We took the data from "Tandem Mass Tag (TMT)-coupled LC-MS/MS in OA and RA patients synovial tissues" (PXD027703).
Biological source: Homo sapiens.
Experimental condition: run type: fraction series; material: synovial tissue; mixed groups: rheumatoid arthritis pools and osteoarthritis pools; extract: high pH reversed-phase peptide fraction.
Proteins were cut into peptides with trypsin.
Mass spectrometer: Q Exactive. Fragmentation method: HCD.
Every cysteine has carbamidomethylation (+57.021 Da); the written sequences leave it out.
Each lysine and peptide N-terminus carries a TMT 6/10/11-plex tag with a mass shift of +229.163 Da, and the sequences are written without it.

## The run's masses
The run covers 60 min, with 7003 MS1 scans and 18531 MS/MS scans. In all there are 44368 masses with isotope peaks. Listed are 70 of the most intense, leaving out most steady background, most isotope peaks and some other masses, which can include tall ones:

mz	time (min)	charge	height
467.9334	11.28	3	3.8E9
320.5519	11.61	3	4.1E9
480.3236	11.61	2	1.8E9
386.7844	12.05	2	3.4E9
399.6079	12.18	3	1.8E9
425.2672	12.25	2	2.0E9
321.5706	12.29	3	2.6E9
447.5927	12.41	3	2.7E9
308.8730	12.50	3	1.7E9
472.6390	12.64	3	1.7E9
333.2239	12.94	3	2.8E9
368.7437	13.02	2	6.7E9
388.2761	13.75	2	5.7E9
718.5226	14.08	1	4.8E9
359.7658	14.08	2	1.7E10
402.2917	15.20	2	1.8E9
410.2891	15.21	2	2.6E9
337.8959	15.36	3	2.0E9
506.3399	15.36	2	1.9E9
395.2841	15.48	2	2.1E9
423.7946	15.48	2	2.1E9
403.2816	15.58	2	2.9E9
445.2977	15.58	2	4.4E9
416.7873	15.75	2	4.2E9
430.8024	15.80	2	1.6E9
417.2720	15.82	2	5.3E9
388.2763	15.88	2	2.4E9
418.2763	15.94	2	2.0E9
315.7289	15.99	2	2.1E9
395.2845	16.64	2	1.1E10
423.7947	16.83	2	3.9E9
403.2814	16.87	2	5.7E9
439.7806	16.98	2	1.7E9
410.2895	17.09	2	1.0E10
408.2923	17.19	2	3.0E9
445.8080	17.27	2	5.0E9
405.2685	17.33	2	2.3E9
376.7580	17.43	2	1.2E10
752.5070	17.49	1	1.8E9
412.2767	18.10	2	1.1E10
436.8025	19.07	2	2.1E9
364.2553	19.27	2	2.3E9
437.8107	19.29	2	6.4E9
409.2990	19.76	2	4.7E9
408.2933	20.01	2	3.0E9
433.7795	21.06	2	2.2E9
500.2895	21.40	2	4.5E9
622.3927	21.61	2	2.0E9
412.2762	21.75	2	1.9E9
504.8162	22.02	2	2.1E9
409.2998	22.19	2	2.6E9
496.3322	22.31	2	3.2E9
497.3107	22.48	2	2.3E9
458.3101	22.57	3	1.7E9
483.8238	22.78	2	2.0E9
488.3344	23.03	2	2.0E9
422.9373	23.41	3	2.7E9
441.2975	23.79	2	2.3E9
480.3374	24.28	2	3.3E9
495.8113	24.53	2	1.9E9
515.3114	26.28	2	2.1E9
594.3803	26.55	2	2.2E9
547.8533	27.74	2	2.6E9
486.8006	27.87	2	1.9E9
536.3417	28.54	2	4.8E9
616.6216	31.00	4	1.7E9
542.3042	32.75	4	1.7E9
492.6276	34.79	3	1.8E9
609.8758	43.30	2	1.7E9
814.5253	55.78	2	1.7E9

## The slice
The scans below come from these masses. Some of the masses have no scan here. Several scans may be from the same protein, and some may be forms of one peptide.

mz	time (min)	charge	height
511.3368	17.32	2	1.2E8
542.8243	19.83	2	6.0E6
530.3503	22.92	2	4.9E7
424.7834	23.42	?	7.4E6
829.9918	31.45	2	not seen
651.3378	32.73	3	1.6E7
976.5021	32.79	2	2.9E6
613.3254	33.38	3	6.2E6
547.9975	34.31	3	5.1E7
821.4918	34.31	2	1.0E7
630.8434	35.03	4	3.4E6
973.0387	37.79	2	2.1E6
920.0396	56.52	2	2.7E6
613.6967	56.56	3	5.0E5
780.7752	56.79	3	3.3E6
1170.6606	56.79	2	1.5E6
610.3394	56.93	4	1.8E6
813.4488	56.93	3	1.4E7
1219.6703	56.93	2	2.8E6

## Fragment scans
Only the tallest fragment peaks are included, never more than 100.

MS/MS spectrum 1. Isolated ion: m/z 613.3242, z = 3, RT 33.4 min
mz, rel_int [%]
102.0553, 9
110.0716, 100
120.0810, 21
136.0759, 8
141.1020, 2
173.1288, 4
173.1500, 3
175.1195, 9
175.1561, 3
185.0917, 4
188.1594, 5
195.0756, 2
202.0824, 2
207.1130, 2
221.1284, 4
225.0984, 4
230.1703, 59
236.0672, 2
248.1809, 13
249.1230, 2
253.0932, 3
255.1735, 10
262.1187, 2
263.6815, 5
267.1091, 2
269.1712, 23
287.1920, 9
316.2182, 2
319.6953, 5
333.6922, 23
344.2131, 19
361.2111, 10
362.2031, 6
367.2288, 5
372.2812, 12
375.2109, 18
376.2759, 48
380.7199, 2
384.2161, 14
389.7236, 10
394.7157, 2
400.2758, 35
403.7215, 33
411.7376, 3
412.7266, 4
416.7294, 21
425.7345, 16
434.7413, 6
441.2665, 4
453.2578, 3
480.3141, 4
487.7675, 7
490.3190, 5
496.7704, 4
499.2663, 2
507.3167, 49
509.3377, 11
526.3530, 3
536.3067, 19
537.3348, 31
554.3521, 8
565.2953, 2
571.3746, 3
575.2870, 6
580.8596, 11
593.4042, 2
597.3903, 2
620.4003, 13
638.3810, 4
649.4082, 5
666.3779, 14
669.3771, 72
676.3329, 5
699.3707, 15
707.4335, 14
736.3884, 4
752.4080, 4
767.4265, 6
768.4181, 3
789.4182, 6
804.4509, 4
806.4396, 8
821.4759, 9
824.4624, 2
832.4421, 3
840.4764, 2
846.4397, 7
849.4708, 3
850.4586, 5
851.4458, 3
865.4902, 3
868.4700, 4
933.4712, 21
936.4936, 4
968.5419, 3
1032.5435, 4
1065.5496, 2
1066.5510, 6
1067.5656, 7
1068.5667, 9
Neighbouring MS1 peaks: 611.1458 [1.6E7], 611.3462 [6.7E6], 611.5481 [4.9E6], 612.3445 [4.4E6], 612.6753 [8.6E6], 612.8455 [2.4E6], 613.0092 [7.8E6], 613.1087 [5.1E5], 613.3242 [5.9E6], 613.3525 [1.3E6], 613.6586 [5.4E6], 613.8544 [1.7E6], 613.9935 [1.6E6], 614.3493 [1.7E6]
Identified fragments: 110.0716 -> H immonium, 669.3771 -> b_4, 230.1703 -> intact tag, 376.2759 -> y_1, 403.7215 -> b_5 2+, 933.4712 -> y_5, 120.0810 -> F immonium, 344.2131 -> b_1, 536.3067 -> y_2, 699.3707 -> y_3, 136.0759 -> Y immonium, 806.4396 -> b_5, 554.3521 -> b_3, 846.4397 -> y_4, 487.7675 -> b_7-H2O 2+, 496.7704 -> b_7 2+, 1032.5435 -> y_6, 441.2665 -> b_2, 526.3530 -> a_3, 453.2578 -> b_6 2+, 394.7157 -> b_5-H2O 2+, 316.2182 -> a_1
Match: NPIDHVSFYCK
Certainty: 90%
From: Deoxynucleoside triphosphate triphosphohydrolase SAMHD1 (SAMHD1, Q9Y3Z3)

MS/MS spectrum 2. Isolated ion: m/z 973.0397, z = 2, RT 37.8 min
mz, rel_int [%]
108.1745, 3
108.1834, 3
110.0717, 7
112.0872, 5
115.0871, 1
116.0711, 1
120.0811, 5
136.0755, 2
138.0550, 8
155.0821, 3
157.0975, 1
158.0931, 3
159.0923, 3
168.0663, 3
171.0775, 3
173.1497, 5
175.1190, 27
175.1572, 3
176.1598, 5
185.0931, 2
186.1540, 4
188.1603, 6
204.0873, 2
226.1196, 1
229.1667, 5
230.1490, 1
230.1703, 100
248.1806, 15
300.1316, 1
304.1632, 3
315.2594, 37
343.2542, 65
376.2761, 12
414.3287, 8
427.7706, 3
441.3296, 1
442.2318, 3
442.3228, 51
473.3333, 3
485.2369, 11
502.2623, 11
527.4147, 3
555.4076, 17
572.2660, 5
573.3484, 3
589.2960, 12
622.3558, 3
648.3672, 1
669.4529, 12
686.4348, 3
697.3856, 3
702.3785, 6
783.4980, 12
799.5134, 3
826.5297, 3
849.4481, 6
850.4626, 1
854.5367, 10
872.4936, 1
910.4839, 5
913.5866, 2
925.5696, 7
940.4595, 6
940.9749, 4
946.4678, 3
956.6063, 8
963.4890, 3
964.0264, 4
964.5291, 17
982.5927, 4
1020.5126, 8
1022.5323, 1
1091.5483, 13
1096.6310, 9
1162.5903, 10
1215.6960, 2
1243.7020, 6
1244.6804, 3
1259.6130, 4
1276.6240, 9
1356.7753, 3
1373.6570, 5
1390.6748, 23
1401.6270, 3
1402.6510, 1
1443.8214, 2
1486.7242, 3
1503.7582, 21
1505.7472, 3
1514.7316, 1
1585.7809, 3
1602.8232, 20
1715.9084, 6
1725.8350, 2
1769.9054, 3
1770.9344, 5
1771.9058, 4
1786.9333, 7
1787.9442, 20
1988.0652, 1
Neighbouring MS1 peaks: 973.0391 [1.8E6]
Identified fragments: 230.1703 -> intact tag, 343.2542 -> b_1, 442.3228 -> b_2, 315.2594 -> a_1, 175.1190 -> y_1, 1390.6748 -> y_13, 1503.7582 -> y_14, 1602.8232 -> y_15, 964.5291 -> precursor-NH3 2+, 555.4076 -> b_3, 1091.5483 -> y_10, 589.2960 -> y_5, 783.4980 -> b_5, 669.4529 -> b_4, 485.2369 -> y_4-NH3, 502.2623 -> y_4, 854.5367 -> b_6, 1162.5903 -> y_11, 1096.6310 -> b_9, 1276.6240 -> y_12, 414.3287 -> a_2, 1020.5126 -> y_9, 925.5696 -> b_7, 1243.7020 -> b_10, 702.3785 -> y_6, 849.4481 -> y_7, 572.2660 -> y_5-NH3, 120.0811 -> F immonium, 112.0872 -> R-NH3 immonium, 1373.6570 -> y_13-NH3, 982.5927 -> b_8, 1259.6130 -> y_12-NH3, 964.0264 -> precursor-H2O 2+, 963.4890 -> y_8, 946.4678 -> y_8-NH3, 1356.7753 -> b_11, 1585.7809 -> y_15-NH3, 527.4147 -> a_3, 304.1632 -> y_2, 158.0931 -> y_1-NH3, 1486.7242 -> y_14-NH3, 1443.8214 -> b_12, 185.0931 -> internal-SP, 300.1316 -> internal-NNA, 157.0975 -> internal-SP-CO
Match: IVINNAAGNFISPTER
Certainty: 99%
From: 2,4-dienoyl-CoA reductase [(3E)-enoyl-CoA-producing], mitochondrial (DECR1, Q16698)

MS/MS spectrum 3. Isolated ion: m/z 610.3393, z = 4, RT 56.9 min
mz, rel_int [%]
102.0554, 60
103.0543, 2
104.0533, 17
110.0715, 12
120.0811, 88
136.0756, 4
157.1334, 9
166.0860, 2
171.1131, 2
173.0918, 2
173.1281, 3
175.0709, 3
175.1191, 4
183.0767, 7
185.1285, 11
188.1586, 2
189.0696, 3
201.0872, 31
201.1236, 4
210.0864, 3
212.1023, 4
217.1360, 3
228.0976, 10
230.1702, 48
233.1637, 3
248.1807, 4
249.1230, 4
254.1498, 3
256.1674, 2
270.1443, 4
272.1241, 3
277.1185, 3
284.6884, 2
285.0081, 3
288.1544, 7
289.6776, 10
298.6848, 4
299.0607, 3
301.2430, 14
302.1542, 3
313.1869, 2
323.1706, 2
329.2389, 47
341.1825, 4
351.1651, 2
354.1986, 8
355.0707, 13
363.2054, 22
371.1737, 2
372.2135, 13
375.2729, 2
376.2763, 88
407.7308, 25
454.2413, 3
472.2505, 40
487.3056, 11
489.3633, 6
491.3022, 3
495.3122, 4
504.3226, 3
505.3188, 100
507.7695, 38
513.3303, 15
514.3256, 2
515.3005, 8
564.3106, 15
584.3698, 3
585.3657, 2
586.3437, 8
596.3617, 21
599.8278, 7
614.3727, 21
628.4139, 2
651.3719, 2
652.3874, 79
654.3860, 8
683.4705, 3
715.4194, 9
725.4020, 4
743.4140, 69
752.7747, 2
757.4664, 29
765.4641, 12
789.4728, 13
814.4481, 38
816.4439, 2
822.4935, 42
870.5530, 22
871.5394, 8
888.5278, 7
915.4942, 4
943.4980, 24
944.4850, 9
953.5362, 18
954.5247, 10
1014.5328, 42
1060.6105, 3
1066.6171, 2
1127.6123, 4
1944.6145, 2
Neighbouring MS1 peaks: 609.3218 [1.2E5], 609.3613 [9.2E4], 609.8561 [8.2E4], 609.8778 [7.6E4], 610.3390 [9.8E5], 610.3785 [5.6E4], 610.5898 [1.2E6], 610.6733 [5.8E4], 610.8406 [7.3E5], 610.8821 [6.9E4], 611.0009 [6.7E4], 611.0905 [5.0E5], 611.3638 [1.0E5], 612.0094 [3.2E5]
Identified fragments: 505.3188 -> y_2, 376.2763 -> y_1, 120.0811 -> F immonium, 652.3874 -> y_3, 743.4140 -> b_5, 102.0554 -> E immonium, 230.1702 -> intact tag, 329.2389 -> b_1, 822.4935 -> y_5, 1014.5328 -> b_8, 814.4481 -> b_6, 201.0872 -> internal-EA, 943.4980 -> b_7, 596.3617 -> b_4-H2O, 614.3727 -> b_4, 953.5362 -> y_6, 104.0533 -> M immonium, 301.2430 -> a_1, 765.4641 -> y_4, 487.3056 -> y_2-H2O, 185.1285 -> internal-AL, 715.4194 -> a_5, 157.1334 -> internal-AL-CO, 183.0767 -> internal-EA-H2O, 288.1544 -> internal-SSL, 495.3122 -> b_3-H2O, 270.1443 -> internal-SSL-H2O, 1127.6123 -> b_9, 725.4020 -> b_5-H2O, 915.4942 -> a_7, 249.1230 -> internal-FE-CO, 201.1236 -> internal-SL, 272.1241 -> internal-AEA, 277.1185 -> internal-FE, 302.1542 -> internal-LMG, 173.1281 -> internal-SL-CO, 189.0696 -> internal-MG, 175.0709 -> internal-SS, 173.0918 -> internal-EA-CO, 171.1131 -> internal-GL, 1066.6171 -> y_7, 256.1674 -> internal-ALA
Match: VPSTEAEALASSLMGLFEK
Certainty: 99%
From: Rab GDP dissociation inhibitor beta (GDI2, P50395)

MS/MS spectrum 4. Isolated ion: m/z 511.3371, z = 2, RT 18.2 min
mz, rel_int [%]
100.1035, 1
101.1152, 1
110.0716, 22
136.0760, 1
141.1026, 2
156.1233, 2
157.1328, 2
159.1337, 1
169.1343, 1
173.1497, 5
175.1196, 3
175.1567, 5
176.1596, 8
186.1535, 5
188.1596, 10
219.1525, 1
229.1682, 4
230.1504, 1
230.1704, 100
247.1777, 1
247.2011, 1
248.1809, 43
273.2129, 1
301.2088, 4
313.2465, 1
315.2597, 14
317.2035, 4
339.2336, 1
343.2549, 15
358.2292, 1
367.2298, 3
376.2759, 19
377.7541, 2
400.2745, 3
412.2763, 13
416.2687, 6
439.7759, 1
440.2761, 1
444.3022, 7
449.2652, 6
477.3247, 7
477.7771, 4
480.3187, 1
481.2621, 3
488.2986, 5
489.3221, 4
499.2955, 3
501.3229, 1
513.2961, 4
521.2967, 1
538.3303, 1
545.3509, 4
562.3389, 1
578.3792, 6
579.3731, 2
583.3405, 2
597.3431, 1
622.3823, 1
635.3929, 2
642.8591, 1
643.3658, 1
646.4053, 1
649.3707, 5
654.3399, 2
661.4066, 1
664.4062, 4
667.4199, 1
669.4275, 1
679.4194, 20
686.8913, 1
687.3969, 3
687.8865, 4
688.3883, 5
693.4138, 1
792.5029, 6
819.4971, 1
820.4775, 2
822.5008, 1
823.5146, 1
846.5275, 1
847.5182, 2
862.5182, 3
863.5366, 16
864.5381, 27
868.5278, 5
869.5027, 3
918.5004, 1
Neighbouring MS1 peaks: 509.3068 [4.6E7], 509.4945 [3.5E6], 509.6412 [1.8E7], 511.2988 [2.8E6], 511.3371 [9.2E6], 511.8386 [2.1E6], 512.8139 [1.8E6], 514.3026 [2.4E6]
Identified fragments: none
Match: no reliable match

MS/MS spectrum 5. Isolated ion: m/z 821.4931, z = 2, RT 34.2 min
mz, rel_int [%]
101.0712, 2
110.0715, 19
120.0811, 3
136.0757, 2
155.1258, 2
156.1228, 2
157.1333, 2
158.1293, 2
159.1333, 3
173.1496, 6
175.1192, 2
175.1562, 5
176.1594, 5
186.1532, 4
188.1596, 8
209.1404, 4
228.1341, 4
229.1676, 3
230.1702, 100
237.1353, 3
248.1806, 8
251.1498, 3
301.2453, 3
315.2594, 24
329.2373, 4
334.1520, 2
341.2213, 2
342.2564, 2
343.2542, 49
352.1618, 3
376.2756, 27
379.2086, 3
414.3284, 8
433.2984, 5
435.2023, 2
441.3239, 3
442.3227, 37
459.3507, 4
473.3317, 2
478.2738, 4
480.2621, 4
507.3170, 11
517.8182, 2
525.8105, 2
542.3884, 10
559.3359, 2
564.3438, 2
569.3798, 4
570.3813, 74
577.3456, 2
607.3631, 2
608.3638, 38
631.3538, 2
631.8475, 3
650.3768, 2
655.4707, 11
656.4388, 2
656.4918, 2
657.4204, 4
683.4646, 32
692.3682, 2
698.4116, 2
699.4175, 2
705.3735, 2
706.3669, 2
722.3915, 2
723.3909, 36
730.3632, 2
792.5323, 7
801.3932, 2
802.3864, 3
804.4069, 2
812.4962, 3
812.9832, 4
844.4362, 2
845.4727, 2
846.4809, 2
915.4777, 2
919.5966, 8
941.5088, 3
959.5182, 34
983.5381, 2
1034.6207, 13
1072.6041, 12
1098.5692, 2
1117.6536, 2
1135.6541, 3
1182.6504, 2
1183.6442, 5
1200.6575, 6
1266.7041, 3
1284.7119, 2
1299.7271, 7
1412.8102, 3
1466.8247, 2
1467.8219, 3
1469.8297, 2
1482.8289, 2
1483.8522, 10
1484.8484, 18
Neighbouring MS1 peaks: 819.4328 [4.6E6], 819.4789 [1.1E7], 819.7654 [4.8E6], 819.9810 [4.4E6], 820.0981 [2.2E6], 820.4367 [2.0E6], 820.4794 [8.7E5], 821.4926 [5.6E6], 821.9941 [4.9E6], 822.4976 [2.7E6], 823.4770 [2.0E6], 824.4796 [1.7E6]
Identified fragments: 230.1702 -> intact tag, 570.3813 -> b_3, 343.2542 -> b_1, 608.3638 -> y_3, 442.3227 -> b_2, 723.3909 -> y_4, 959.5182 -> y_6, 683.4646 -> b_4, 376.2756 -> y_1, 315.2594 -> a_1, 110.0715 -> H immonium, 1034.6207 -> b_7, 1072.6041 -> y_7, 507.3170 -> y_2, 655.4707 -> a_4, 542.3884 -> a_3, 919.5966 -> b_6, 414.3284 -> a_2, 1299.7271 -> y_9, 1200.6575 -> y_8, 1183.6442 -> y_8-NH3, 478.2738 -> internal-VQIH, 480.2621 -> y_6 2+, 209.1404 -> internal-HV-CO, 228.1341 -> internal-VQ, 812.9832 -> precursor-NH3 2+, 379.2086 -> internal-QIH, 352.1618 -> internal-HVD, 251.1498 -> internal-IH, 237.1353 -> internal-HV, 941.5088 -> y_6-H2O, 1266.7041 -> b_9, 706.3669 -> y_4-NH3, 705.3735 -> y_4-H2O, 1117.6536 -> b_8-H2O, 341.2213 -> internal-VQI, 517.8182 -> b_7 2+, 559.3359 -> b_8-H2O 2+, 101.0712 -> Q immonium, 1182.6504 -> y_8-H2O
Match: LVQIHVDTMK
Certainty: 99%
From: Deoxynucleoside triphosphate triphosphohydrolase SAMHD1 (SAMHD1, Q9Y3Z3)

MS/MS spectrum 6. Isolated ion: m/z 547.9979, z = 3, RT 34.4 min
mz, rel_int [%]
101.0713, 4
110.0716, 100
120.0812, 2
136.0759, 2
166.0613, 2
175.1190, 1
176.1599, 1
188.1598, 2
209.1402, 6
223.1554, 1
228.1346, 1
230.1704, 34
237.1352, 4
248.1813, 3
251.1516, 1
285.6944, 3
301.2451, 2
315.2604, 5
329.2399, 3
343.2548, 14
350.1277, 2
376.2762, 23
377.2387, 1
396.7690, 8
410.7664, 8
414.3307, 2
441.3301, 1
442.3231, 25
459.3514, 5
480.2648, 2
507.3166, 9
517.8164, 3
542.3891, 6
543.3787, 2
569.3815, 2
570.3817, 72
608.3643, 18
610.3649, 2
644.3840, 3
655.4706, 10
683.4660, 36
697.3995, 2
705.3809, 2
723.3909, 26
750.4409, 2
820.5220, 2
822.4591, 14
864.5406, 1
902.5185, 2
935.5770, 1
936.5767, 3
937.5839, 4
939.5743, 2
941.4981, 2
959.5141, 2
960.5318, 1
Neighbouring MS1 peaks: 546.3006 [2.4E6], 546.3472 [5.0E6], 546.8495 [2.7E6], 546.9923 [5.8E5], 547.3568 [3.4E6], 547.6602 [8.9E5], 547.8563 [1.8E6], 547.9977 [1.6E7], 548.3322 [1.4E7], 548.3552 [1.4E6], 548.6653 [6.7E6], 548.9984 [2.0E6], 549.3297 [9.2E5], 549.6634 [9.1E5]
Same neutral mass as scan 5, at another charge and at about the same time. The peaks in common include scan 5's b_4, b_7 2+, y_1, y_2, y_3, y_4, y_6 and y_6 2+.
Identified fragments: 110.0716 -> H immonium, 570.3817 -> b_3, 683.4660 -> b_4, 230.1704 -> intact tag, 723.3909 -> y_4, 442.3231 -> b_2, 376.2762 -> y_1, 608.3643 -> y_3, 822.4591 -> y_5, 343.2548 -> b_1, 655.4706 -> a_4, 507.3166 -> y_2, 410.7664 -> b_5 2+, 209.1402 -> internal-HV-CO, 542.3891 -> a_3, 315.2604 -> a_1, 101.0713 -> Q immonium, 237.1352 -> internal-HV, 517.8164 -> b_7 2+, 414.3307 -> a_2, 705.3809 -> y_4-H2O, 959.5141 -> y_6, 480.2648 -> y_6 2+, 820.5220 -> b_5, 223.1554 -> internal-IH-CO, 251.1516 -> internal-IH, 228.1346 -> internal-VQ
Match: LVQIHVDTMK
Certainty: 99%
From: Deoxynucleoside triphosphate triphosphohydrolase SAMHD1 (SAMHD1, Q9Y3Z3)

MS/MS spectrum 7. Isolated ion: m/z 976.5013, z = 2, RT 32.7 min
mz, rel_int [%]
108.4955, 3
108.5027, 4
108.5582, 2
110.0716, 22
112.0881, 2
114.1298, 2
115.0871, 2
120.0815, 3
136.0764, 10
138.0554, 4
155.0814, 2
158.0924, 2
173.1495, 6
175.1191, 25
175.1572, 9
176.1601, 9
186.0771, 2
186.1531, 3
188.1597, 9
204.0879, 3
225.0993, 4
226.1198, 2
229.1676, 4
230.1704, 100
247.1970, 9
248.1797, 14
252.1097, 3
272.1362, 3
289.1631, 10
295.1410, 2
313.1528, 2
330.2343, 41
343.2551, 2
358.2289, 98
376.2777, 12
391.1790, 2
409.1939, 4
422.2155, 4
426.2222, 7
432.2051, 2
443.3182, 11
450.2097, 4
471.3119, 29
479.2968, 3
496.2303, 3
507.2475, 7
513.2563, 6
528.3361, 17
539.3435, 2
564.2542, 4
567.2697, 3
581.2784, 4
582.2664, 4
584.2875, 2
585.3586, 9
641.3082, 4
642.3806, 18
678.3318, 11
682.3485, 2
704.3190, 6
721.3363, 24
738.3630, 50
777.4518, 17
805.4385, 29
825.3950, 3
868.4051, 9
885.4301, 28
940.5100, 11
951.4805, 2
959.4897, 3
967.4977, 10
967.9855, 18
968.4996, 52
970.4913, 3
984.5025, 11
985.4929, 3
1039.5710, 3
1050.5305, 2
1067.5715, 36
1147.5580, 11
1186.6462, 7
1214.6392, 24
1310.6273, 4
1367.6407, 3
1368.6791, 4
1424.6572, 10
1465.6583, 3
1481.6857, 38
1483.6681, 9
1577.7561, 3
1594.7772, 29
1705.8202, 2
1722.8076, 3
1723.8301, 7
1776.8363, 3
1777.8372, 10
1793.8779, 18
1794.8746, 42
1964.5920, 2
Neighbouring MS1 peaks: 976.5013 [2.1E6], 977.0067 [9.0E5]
Identified fragments: 230.1704 -> intact tag, 358.2289 -> b_1, 968.4996 -> b_7, 738.3630 -> y_7, 330.2343 -> a_1, 1481.6857 -> y_14, 1067.5715 -> b_8, 1594.7772 -> y_15, 471.3119 -> b_2, 805.4385 -> b_6, 885.4301 -> y_8, 175.1191 -> y_1, 721.3363 -> y_7-NH3, 1214.6392 -> b_9, 110.0716 -> H immonium, 967.9855 -> precursor-NH3 2+, 642.3806 -> b_5, 528.3361 -> b_3, 443.3182 -> a_2, 1147.5580 -> y_10, 940.5100 -> a_7, 984.5025 -> y_9, 967.4977 -> precursor-H2O 2+, 136.0764 -> Y immonium, 1424.6572 -> y_13, 289.1631 -> y_2, 585.3586 -> b_4, 868.4051 -> y_8-NH3, 426.2222 -> y_3, 1186.6462 -> a_9, 513.2563 -> y_4, 704.3190 -> y_13-NH3 2+, 225.0993 -> internal-SH, 564.2542 -> internal-PGASHN, 450.2097 -> internal-PGASH, 641.3082 -> y_6, 409.1939 -> y_3-NH3, 1310.6273 -> y_11, 120.0815 -> F immonium, 496.2303 -> y_4-NH3, 272.1362 -> y_2-NH3, 1367.6407 -> y_12, 1577.7561 -> y_15-NH3, 567.2697 -> y_5-NH3, 252.1097 -> internal-HN, 1039.5710 -> a_8, 1050.5305 -> b_8-NH3, 584.2875 -> y_5, 313.1528 -> internal-PGAS, 158.0924 -> y_1-NH3, 951.4805 -> b_7-NH3, 155.0814 -> internal-PG, 226.1198 -> internal-PGA, 112.0881 -> R-NH3 immonium
Match: QLGGGYYVFPGASHNR
Certainty: 99%
From: Deoxynucleoside triphosphate triphosphohydrolase SAMHD1 (SAMHD1, Q9Y3Z3)

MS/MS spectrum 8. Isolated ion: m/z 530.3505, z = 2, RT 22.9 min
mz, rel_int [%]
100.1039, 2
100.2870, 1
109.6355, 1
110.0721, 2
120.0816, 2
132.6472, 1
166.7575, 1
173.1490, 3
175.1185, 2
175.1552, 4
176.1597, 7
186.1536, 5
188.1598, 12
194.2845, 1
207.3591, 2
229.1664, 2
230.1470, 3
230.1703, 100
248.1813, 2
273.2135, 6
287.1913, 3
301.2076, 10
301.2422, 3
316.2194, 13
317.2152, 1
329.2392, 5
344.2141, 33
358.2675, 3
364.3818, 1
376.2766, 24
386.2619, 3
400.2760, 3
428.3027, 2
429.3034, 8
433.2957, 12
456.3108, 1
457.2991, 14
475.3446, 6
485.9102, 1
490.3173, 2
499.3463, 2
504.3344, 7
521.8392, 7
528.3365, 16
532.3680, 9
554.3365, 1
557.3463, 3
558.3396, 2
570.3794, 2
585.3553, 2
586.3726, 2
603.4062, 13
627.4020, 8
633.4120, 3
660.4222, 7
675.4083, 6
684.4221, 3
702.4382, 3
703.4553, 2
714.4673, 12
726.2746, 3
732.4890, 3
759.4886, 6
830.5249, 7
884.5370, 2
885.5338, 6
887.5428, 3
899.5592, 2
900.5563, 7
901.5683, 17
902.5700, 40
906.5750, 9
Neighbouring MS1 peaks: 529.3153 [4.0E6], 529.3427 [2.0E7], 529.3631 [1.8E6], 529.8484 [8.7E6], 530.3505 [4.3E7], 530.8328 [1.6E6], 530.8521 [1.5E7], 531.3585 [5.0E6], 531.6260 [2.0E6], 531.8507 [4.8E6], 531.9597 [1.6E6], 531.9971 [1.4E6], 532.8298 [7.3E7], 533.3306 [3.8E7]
Identified fragments: 230.1703 -> intact tag, 376.2766 -> y_1, 457.2991 -> b_3, 603.4062 -> y_4, 433.2957 -> y_2, 301.2076 -> b_1, 429.3034 -> a_3, 627.4020 -> b_5, 660.4222 -> y_5, 521.8392 -> precursor-NH3 2+, 273.2135 -> a_1, 759.4886 -> y_6, 400.2760 -> b_2, 684.4221 -> b_6, 358.2675 -> y_1-H2O, 586.3726 -> y_4-NH3
Match: AVGGLGK
Certainty: 90%
From: Dermcidin (DCD, P81605), a common contaminant

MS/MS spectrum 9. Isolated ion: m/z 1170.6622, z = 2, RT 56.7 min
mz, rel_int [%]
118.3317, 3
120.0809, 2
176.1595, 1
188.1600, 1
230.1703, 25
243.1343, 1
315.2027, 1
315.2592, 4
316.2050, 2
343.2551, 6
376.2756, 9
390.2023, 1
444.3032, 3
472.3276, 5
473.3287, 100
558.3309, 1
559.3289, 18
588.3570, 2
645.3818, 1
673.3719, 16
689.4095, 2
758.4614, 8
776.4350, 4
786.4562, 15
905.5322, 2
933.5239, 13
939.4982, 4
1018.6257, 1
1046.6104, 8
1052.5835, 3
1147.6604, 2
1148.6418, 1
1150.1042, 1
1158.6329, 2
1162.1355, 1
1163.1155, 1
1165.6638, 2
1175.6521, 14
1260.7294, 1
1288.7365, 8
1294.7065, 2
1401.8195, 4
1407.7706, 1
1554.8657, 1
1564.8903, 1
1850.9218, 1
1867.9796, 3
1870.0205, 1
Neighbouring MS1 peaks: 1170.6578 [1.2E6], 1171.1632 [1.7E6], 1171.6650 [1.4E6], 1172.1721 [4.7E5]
Identified fragments: 473.3287 -> y_2, 230.1703 -> intact tag, 559.3289 -> b_3, 673.3719 -> b_4, 786.4562 -> b_5, 1175.6521 -> b_8, 933.5239 -> b_6, 376.2756 -> y_1, 1046.6104 -> b_7, 1288.7365 -> b_9, 758.4614 -> a_5, 343.2551 -> b_1, 1401.8195 -> b_10, 939.4982 -> y_6, 315.2592 -> a_1, 776.4350 -> y_5, 1052.5835 -> y_7, 1867.9796 -> b_14, 444.3032 -> b_2, 588.3570 -> y_3, 905.5322 -> a_6, 120.0809 -> F immonium, 1294.7065 -> y_9, 1147.6604 -> y_8-H2O, 1165.6638 -> y_8, 1158.6329 -> b_8-NH3, 689.4095 -> y_4, 1564.8903 -> b_11, 645.3818 -> a_4, 1554.8657 -> y_11, 1148.6418 -> y_8-NH3, 243.1343 -> internal-LE, 1162.1355 -> precursor-NH3 2+, 390.2023 -> internal-FLE
Match: LTDNIFLEILYSTDPK
Certainty: 99%
From: Deoxynucleoside triphosphate triphosphohydrolase SAMHD1 (SAMHD1, Q9Y3Z3)

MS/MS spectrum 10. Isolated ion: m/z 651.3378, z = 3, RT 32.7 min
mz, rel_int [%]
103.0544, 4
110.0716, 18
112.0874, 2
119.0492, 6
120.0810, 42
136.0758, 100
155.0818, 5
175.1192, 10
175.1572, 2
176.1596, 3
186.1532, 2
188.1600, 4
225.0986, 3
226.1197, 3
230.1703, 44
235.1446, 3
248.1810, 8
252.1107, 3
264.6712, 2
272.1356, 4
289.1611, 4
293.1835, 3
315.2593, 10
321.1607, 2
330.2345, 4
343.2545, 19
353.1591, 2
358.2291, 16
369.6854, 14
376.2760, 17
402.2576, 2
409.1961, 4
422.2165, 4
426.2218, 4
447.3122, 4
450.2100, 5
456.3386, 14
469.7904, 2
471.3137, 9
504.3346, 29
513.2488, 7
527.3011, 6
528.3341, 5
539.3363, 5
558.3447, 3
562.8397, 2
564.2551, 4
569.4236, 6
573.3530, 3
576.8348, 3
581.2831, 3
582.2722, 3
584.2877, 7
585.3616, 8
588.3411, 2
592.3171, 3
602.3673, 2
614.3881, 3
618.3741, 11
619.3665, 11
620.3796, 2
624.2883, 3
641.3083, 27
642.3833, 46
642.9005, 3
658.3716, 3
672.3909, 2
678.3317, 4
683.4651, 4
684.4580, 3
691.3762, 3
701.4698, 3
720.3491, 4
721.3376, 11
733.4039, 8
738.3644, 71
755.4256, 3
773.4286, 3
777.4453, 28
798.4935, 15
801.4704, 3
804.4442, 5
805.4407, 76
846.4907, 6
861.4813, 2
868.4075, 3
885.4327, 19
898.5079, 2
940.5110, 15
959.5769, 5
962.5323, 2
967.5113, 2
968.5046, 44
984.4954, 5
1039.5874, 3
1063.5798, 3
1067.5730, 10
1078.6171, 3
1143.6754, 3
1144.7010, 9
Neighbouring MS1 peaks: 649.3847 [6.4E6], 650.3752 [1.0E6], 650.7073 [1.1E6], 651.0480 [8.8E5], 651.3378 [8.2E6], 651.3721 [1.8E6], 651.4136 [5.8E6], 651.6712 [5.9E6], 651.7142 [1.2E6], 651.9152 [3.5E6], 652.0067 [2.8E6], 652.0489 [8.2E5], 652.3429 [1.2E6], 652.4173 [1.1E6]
The same neutral mass as scan 7, in a different charge state and at about the same time. Shared peaks include that scan's y_2, y_3, y_4, y_5, y_6, y_7, y_8 and y_9.
Identified fragments: 136.0758 -> Y immonium, 805.4407 -> b_6, 738.3644 -> y_7, 642.3833 -> b_5, 968.5046 -> b_7, 230.1703 -> intact tag, 120.0810 -> F immonium, 777.4453 -> a_6, 641.3083 -> y_6, 885.4327 -> y_8, 110.0716 -> H immonium, 358.2291 -> b_1, 940.5110 -> a_7, 369.6854 -> y_7 2+, 721.3376 -> y_7-NH3, 175.1192 -> y_1, 1067.5730 -> b_8, 471.3137 -> b_2, 585.3616 -> b_4, 584.2877 -> y_5, 513.2488 -> y_4, 155.0818 -> internal-PG, 528.3341 -> b_3, 984.4954 -> y_9, 450.2100 -> internal-PGASH, 564.2551 -> internal-PGASHN, 289.1611 -> y_2, 426.2218 -> y_3, 409.1961 -> y_3-NH3, 272.1356 -> y_2-NH3, 720.3491 -> y_7-H2O, 330.2345 -> a_1, 225.0986 -> internal-SH, 868.4075 -> y_8-NH3, 252.1107 -> internal-HN, 624.2883 -> y_6-NH3, 226.1197 -> internal-PGA, 112.0874 -> R-NH3 immonium, 321.1607 -> y_6 2+, 353.1591 -> internal-GASH
Match: QLGGGYYVFPGASHNR
Certainty: 99%
From: Deoxynucleoside triphosphate triphosphohydrolase SAMHD1 (SAMHD1, Q9Y3Z3)

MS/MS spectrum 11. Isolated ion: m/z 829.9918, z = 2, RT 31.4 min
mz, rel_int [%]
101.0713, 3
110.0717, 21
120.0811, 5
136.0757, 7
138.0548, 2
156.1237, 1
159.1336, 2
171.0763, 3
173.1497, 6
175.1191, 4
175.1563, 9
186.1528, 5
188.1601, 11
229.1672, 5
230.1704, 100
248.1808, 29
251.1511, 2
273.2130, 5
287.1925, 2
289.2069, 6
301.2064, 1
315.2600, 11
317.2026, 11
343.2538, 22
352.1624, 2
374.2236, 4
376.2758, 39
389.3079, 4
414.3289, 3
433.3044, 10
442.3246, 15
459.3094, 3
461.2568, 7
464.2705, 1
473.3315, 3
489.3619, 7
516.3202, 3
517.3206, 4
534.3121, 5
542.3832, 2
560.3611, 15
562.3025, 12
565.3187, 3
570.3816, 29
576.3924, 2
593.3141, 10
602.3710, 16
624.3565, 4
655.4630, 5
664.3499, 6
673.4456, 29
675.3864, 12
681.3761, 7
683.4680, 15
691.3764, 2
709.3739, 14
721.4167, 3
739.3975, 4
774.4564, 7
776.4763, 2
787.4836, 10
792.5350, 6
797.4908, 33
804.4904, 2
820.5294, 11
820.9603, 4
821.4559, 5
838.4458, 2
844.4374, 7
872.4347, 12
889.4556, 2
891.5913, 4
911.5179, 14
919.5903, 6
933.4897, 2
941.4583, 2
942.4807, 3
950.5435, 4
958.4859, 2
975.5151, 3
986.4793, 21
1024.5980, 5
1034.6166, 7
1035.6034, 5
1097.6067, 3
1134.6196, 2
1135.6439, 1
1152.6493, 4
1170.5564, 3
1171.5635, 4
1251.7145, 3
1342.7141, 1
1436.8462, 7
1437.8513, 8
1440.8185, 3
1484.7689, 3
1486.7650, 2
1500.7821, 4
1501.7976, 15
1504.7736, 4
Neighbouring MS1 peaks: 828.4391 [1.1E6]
Identified fragments: 230.1704 -> intact tag, 376.2758 -> y_1, 797.4908 -> precursor-CH4SO 2+, 570.3816 -> b_3, 343.2538 -> b_1, 110.0717 -> H immonium, 683.4680 -> b_4, 442.3246 -> b_2, 560.3611 -> y_3-CH4SO, 911.5179 -> y_6-CH4SO, 675.3864 -> y_4-CH4SO, 820.5294 -> b_5, 315.2600 -> a_1, 774.4564 -> y_5-CH4SO, 1034.6166 -> b_7, 792.5350 -> a_5, 919.5903 -> b_6, 1024.5980 -> y_7-CH4SO, 821.4559 -> precursor-NH3 2+ isotope, 624.3565 -> y_3, 739.3975 -> y_4, 820.9603 -> precursor-NH3 2+, 975.5151 -> y_6, 414.3289 -> a_2, 101.0713 -> Q immonium, 459.3094 -> y_2-CH4SO, 958.4859 -> y_6-NH3, 352.1624 -> internal-HVD, 838.4458 -> y_5, 542.3832 -> a_3
Match: LVQIHVDTM[+15.9949]K selected as M+1
Certainty: 99%
From: Deoxynucleoside triphosphate triphosphohydrolase SAMHD1 (SAMHD1, Q9Y3Z3)

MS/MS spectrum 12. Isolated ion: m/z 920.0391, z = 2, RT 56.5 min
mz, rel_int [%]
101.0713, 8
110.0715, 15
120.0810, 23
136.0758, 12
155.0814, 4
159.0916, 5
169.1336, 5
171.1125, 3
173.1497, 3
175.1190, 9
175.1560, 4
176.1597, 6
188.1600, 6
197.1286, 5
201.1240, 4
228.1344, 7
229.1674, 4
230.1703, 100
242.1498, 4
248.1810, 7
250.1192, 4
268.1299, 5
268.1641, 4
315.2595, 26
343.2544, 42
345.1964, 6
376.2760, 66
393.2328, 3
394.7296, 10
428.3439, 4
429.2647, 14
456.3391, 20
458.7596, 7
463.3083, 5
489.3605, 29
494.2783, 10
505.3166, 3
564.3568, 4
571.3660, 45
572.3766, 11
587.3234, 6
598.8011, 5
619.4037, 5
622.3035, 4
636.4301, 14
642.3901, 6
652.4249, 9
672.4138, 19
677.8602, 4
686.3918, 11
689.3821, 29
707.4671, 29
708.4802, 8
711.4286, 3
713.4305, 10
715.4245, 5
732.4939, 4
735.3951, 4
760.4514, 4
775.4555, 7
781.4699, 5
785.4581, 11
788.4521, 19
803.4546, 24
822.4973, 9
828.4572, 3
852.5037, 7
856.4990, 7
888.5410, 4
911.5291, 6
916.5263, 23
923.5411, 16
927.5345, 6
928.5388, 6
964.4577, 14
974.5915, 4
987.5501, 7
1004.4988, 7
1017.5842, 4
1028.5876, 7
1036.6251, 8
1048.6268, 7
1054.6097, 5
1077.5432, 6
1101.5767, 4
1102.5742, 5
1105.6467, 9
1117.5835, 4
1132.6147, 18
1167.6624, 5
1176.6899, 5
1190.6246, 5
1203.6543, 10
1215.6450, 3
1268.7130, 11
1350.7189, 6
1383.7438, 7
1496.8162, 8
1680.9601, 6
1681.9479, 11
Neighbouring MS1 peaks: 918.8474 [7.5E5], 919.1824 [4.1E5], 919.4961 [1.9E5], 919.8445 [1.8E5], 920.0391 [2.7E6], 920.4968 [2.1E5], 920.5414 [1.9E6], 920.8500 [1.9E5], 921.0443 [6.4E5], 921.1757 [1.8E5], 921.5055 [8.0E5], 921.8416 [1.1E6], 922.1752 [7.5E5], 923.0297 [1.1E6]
Identified fragments: 230.1703 -> intact tag, 376.2760 -> y_1, 571.3660 -> b_3, 343.2544 -> b_1, 707.4671 -> y_4, 489.3605 -> y_2, 315.2595 -> a_1, 803.4546 -> b_5, 120.0810 -> F immonium, 456.3391 -> b_2, 672.4138 -> b_4, 1132.6147 -> b_8, 923.5411 -> y_6, 636.4301 -> y_3, 1268.7130 -> y_9, 1203.6543 -> b_9, 822.4973 -> y_5, 1496.8162 -> y_11, 1036.6251 -> y_7, 1383.7438 -> y_10, 775.4555 -> a_5, 1350.7189 -> b_10, 911.5291 -> precursor-NH3 2+, 1167.6624 -> y_8, 619.4037 -> y_3-NH3, 1017.5842 -> b_7, 428.3439 -> a_2
Match: IIDTMITDAFLK
Certainty: 99%
From: Deoxynucleoside triphosphate triphosphohydrolase SAMHD1 (SAMHD1, Q9Y3Z3)

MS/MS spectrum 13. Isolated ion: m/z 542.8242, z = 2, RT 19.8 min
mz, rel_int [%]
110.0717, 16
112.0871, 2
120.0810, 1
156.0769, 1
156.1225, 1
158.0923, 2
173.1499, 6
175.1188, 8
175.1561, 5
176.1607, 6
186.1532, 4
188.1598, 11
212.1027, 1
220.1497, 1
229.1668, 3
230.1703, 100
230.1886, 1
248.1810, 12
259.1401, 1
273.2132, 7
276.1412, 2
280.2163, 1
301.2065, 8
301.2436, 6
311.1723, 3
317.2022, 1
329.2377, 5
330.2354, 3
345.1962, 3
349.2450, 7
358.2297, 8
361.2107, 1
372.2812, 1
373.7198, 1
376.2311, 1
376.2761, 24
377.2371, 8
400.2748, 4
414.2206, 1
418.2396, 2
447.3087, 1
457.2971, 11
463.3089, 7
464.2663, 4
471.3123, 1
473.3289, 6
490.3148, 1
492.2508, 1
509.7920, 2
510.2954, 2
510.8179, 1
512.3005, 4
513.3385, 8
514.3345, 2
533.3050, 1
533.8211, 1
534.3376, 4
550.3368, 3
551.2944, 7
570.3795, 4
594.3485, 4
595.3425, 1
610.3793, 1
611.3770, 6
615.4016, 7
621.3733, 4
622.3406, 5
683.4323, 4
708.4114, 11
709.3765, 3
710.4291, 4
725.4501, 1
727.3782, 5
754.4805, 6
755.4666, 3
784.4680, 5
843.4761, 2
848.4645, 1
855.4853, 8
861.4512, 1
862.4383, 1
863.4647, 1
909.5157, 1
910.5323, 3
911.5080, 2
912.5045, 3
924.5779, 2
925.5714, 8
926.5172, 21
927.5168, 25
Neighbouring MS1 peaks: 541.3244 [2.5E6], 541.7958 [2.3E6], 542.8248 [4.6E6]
Identified fragments: 230.1703 -> intact tag, 708.4114 -> y_6, 175.1188 -> y_1, 377.2371 -> b_1, 349.2450 -> a_1, 551.2944 -> b_3, 534.3376 -> y_4, 464.2663 -> b_2, 621.3733 -> y_5, 910.5323 -> b_6, 112.0871 -> R-NH3 immonium, 158.0923 -> y_1-NH3, 418.2396 -> y_3-NH3, 120.0810 -> F immonium, 533.8211 -> precursor-H2O 2+
Match: FSSVFLR
Certainty: 30%
From: PRAME family member 14 (PRAMEF14, Q5SWL7) (or a close relative), if the peptide is right

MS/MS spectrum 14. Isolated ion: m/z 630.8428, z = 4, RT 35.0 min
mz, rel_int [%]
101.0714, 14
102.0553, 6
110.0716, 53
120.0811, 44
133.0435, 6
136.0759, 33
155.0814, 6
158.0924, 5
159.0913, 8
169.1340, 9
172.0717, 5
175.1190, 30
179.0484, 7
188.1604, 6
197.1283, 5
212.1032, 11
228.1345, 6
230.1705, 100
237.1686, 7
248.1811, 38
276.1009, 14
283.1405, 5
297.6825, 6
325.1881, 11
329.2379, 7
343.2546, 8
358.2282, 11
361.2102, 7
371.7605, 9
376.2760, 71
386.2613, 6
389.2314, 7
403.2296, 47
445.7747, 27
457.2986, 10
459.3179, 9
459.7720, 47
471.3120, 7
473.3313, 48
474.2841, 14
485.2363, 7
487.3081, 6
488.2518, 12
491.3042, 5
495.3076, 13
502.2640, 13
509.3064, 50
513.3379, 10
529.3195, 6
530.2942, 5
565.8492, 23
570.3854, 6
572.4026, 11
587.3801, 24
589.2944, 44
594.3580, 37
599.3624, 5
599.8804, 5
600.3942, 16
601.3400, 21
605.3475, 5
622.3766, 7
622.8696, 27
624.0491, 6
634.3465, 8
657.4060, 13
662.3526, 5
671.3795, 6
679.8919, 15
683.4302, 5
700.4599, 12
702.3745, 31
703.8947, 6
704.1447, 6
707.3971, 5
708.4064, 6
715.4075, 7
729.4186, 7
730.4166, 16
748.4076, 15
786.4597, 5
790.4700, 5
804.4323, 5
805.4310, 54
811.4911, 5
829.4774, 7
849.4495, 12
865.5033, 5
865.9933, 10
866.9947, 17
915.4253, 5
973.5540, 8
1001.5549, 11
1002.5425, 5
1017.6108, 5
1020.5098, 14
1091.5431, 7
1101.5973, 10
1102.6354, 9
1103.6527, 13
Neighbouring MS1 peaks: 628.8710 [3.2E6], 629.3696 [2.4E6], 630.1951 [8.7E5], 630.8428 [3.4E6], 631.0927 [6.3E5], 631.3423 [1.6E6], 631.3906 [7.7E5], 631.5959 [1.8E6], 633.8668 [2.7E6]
Against scan 2, this peptide measures about 575.28 Da heavier. Recurring here: that scan's y_1, y_4, y_5, y_6, y_7, y_9 and y_10. Shifted by that mass: scan 2's b_2 to 1017.6108 (b_8 here).
Identified fragments: 230.1705 -> intact tag, 110.0716 -> H immonium, 509.3064 -> b_8 2+, 403.2296 -> b_6 2+, 459.7720 -> b_7 2+, 120.0811 -> F immonium, 589.2944 -> y_5, 594.3580 -> b_4, 702.3745 -> y_6, 175.1190 -> y_1, 622.8696 -> b_10 2+, 565.8492 -> b_9 2+, 679.8919 -> b_11 2+, 1020.5098 -> y_9, 502.2640 -> y_4, 849.4495 -> y_7, 325.1881 -> internal-PNI, 457.2986 -> b_3, 715.4075 -> b_12 2+, 329.2379 -> b_1, 1091.5431 -> y_10, 485.2363 -> y_4-NH3, 102.0553 -> E immonium, 671.3795 -> b_11-NH3 2+, 297.6825 -> b_4 2+, 1017.6108 -> b_8, 158.0924 -> y_1-NH3
Match: VAGHPNIVINNAAGNFISPTER
Certainty: 99%
From: 2,4-dienoyl-CoA reductase [(3E)-enoyl-CoA-producing], mitochondrial (DECR1, Q16698)

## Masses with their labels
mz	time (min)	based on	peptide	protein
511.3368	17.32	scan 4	unknown	-
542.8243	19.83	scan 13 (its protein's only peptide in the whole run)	FSSVFLR (only a guess)	PRAMEF14 (or a close relative), if the peptide is right (rests on one peptide)
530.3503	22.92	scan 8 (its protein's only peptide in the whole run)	AVGGLGK	DCD, a contaminant (rests on one peptide)
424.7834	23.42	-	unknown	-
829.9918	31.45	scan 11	LVQIHVDTM[+15.9949]K selected as M+1	SAMHD1
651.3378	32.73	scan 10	QLGGGYYVFPGASHNR	SAMHD1
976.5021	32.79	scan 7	QLGGGYYVFPGASHNR	SAMHD1
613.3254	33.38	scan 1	NPIDHVSFYCK	SAMHD1
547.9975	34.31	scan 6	LVQIHVDTMK	SAMHD1
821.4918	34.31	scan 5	LVQIHVDTMK	SAMHD1
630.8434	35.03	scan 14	VAGHPNIVINNAAGNFISPTER	DECR1
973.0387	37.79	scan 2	IVINNAAGNFISPTER	DECR1
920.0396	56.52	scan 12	IIDTMITDAFLK	SAMHD1
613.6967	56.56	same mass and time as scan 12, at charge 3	IIDTMITDAFLK	SAMHD1
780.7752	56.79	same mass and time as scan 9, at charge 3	LTDNIFLEILYSTDPK	SAMHD1
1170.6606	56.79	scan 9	LTDNIFLEILYSTDPK	SAMHD1
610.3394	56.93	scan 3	VPSTEAEALASSLMGLFEK	GDI2
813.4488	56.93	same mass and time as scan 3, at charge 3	VPSTEAEALASSLMGLFEK	GDI2
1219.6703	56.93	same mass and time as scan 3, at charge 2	VPSTEAEALASSLMGLFEK	GDI2

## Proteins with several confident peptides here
- Scans 1, 5, 6, 7, 9, 10, 11 and 12: 5 peptides of Deoxynucleoside triphosphate triphosphohydrolase SAMHD1 (SAMHD1, Q9Y3Z3). These scans cover residues 107-116, 149-164, 381-392, 422-437 and 513-523 of its 626 residues.
- Scans 2 and 14: 2 peptides of 2,4-dienoyl-CoA reductase [(3E)-enoyl-CoA-producing], mitochondrial (DECR1, Q16698). These scans cover residues 134-155 of its 335 residues.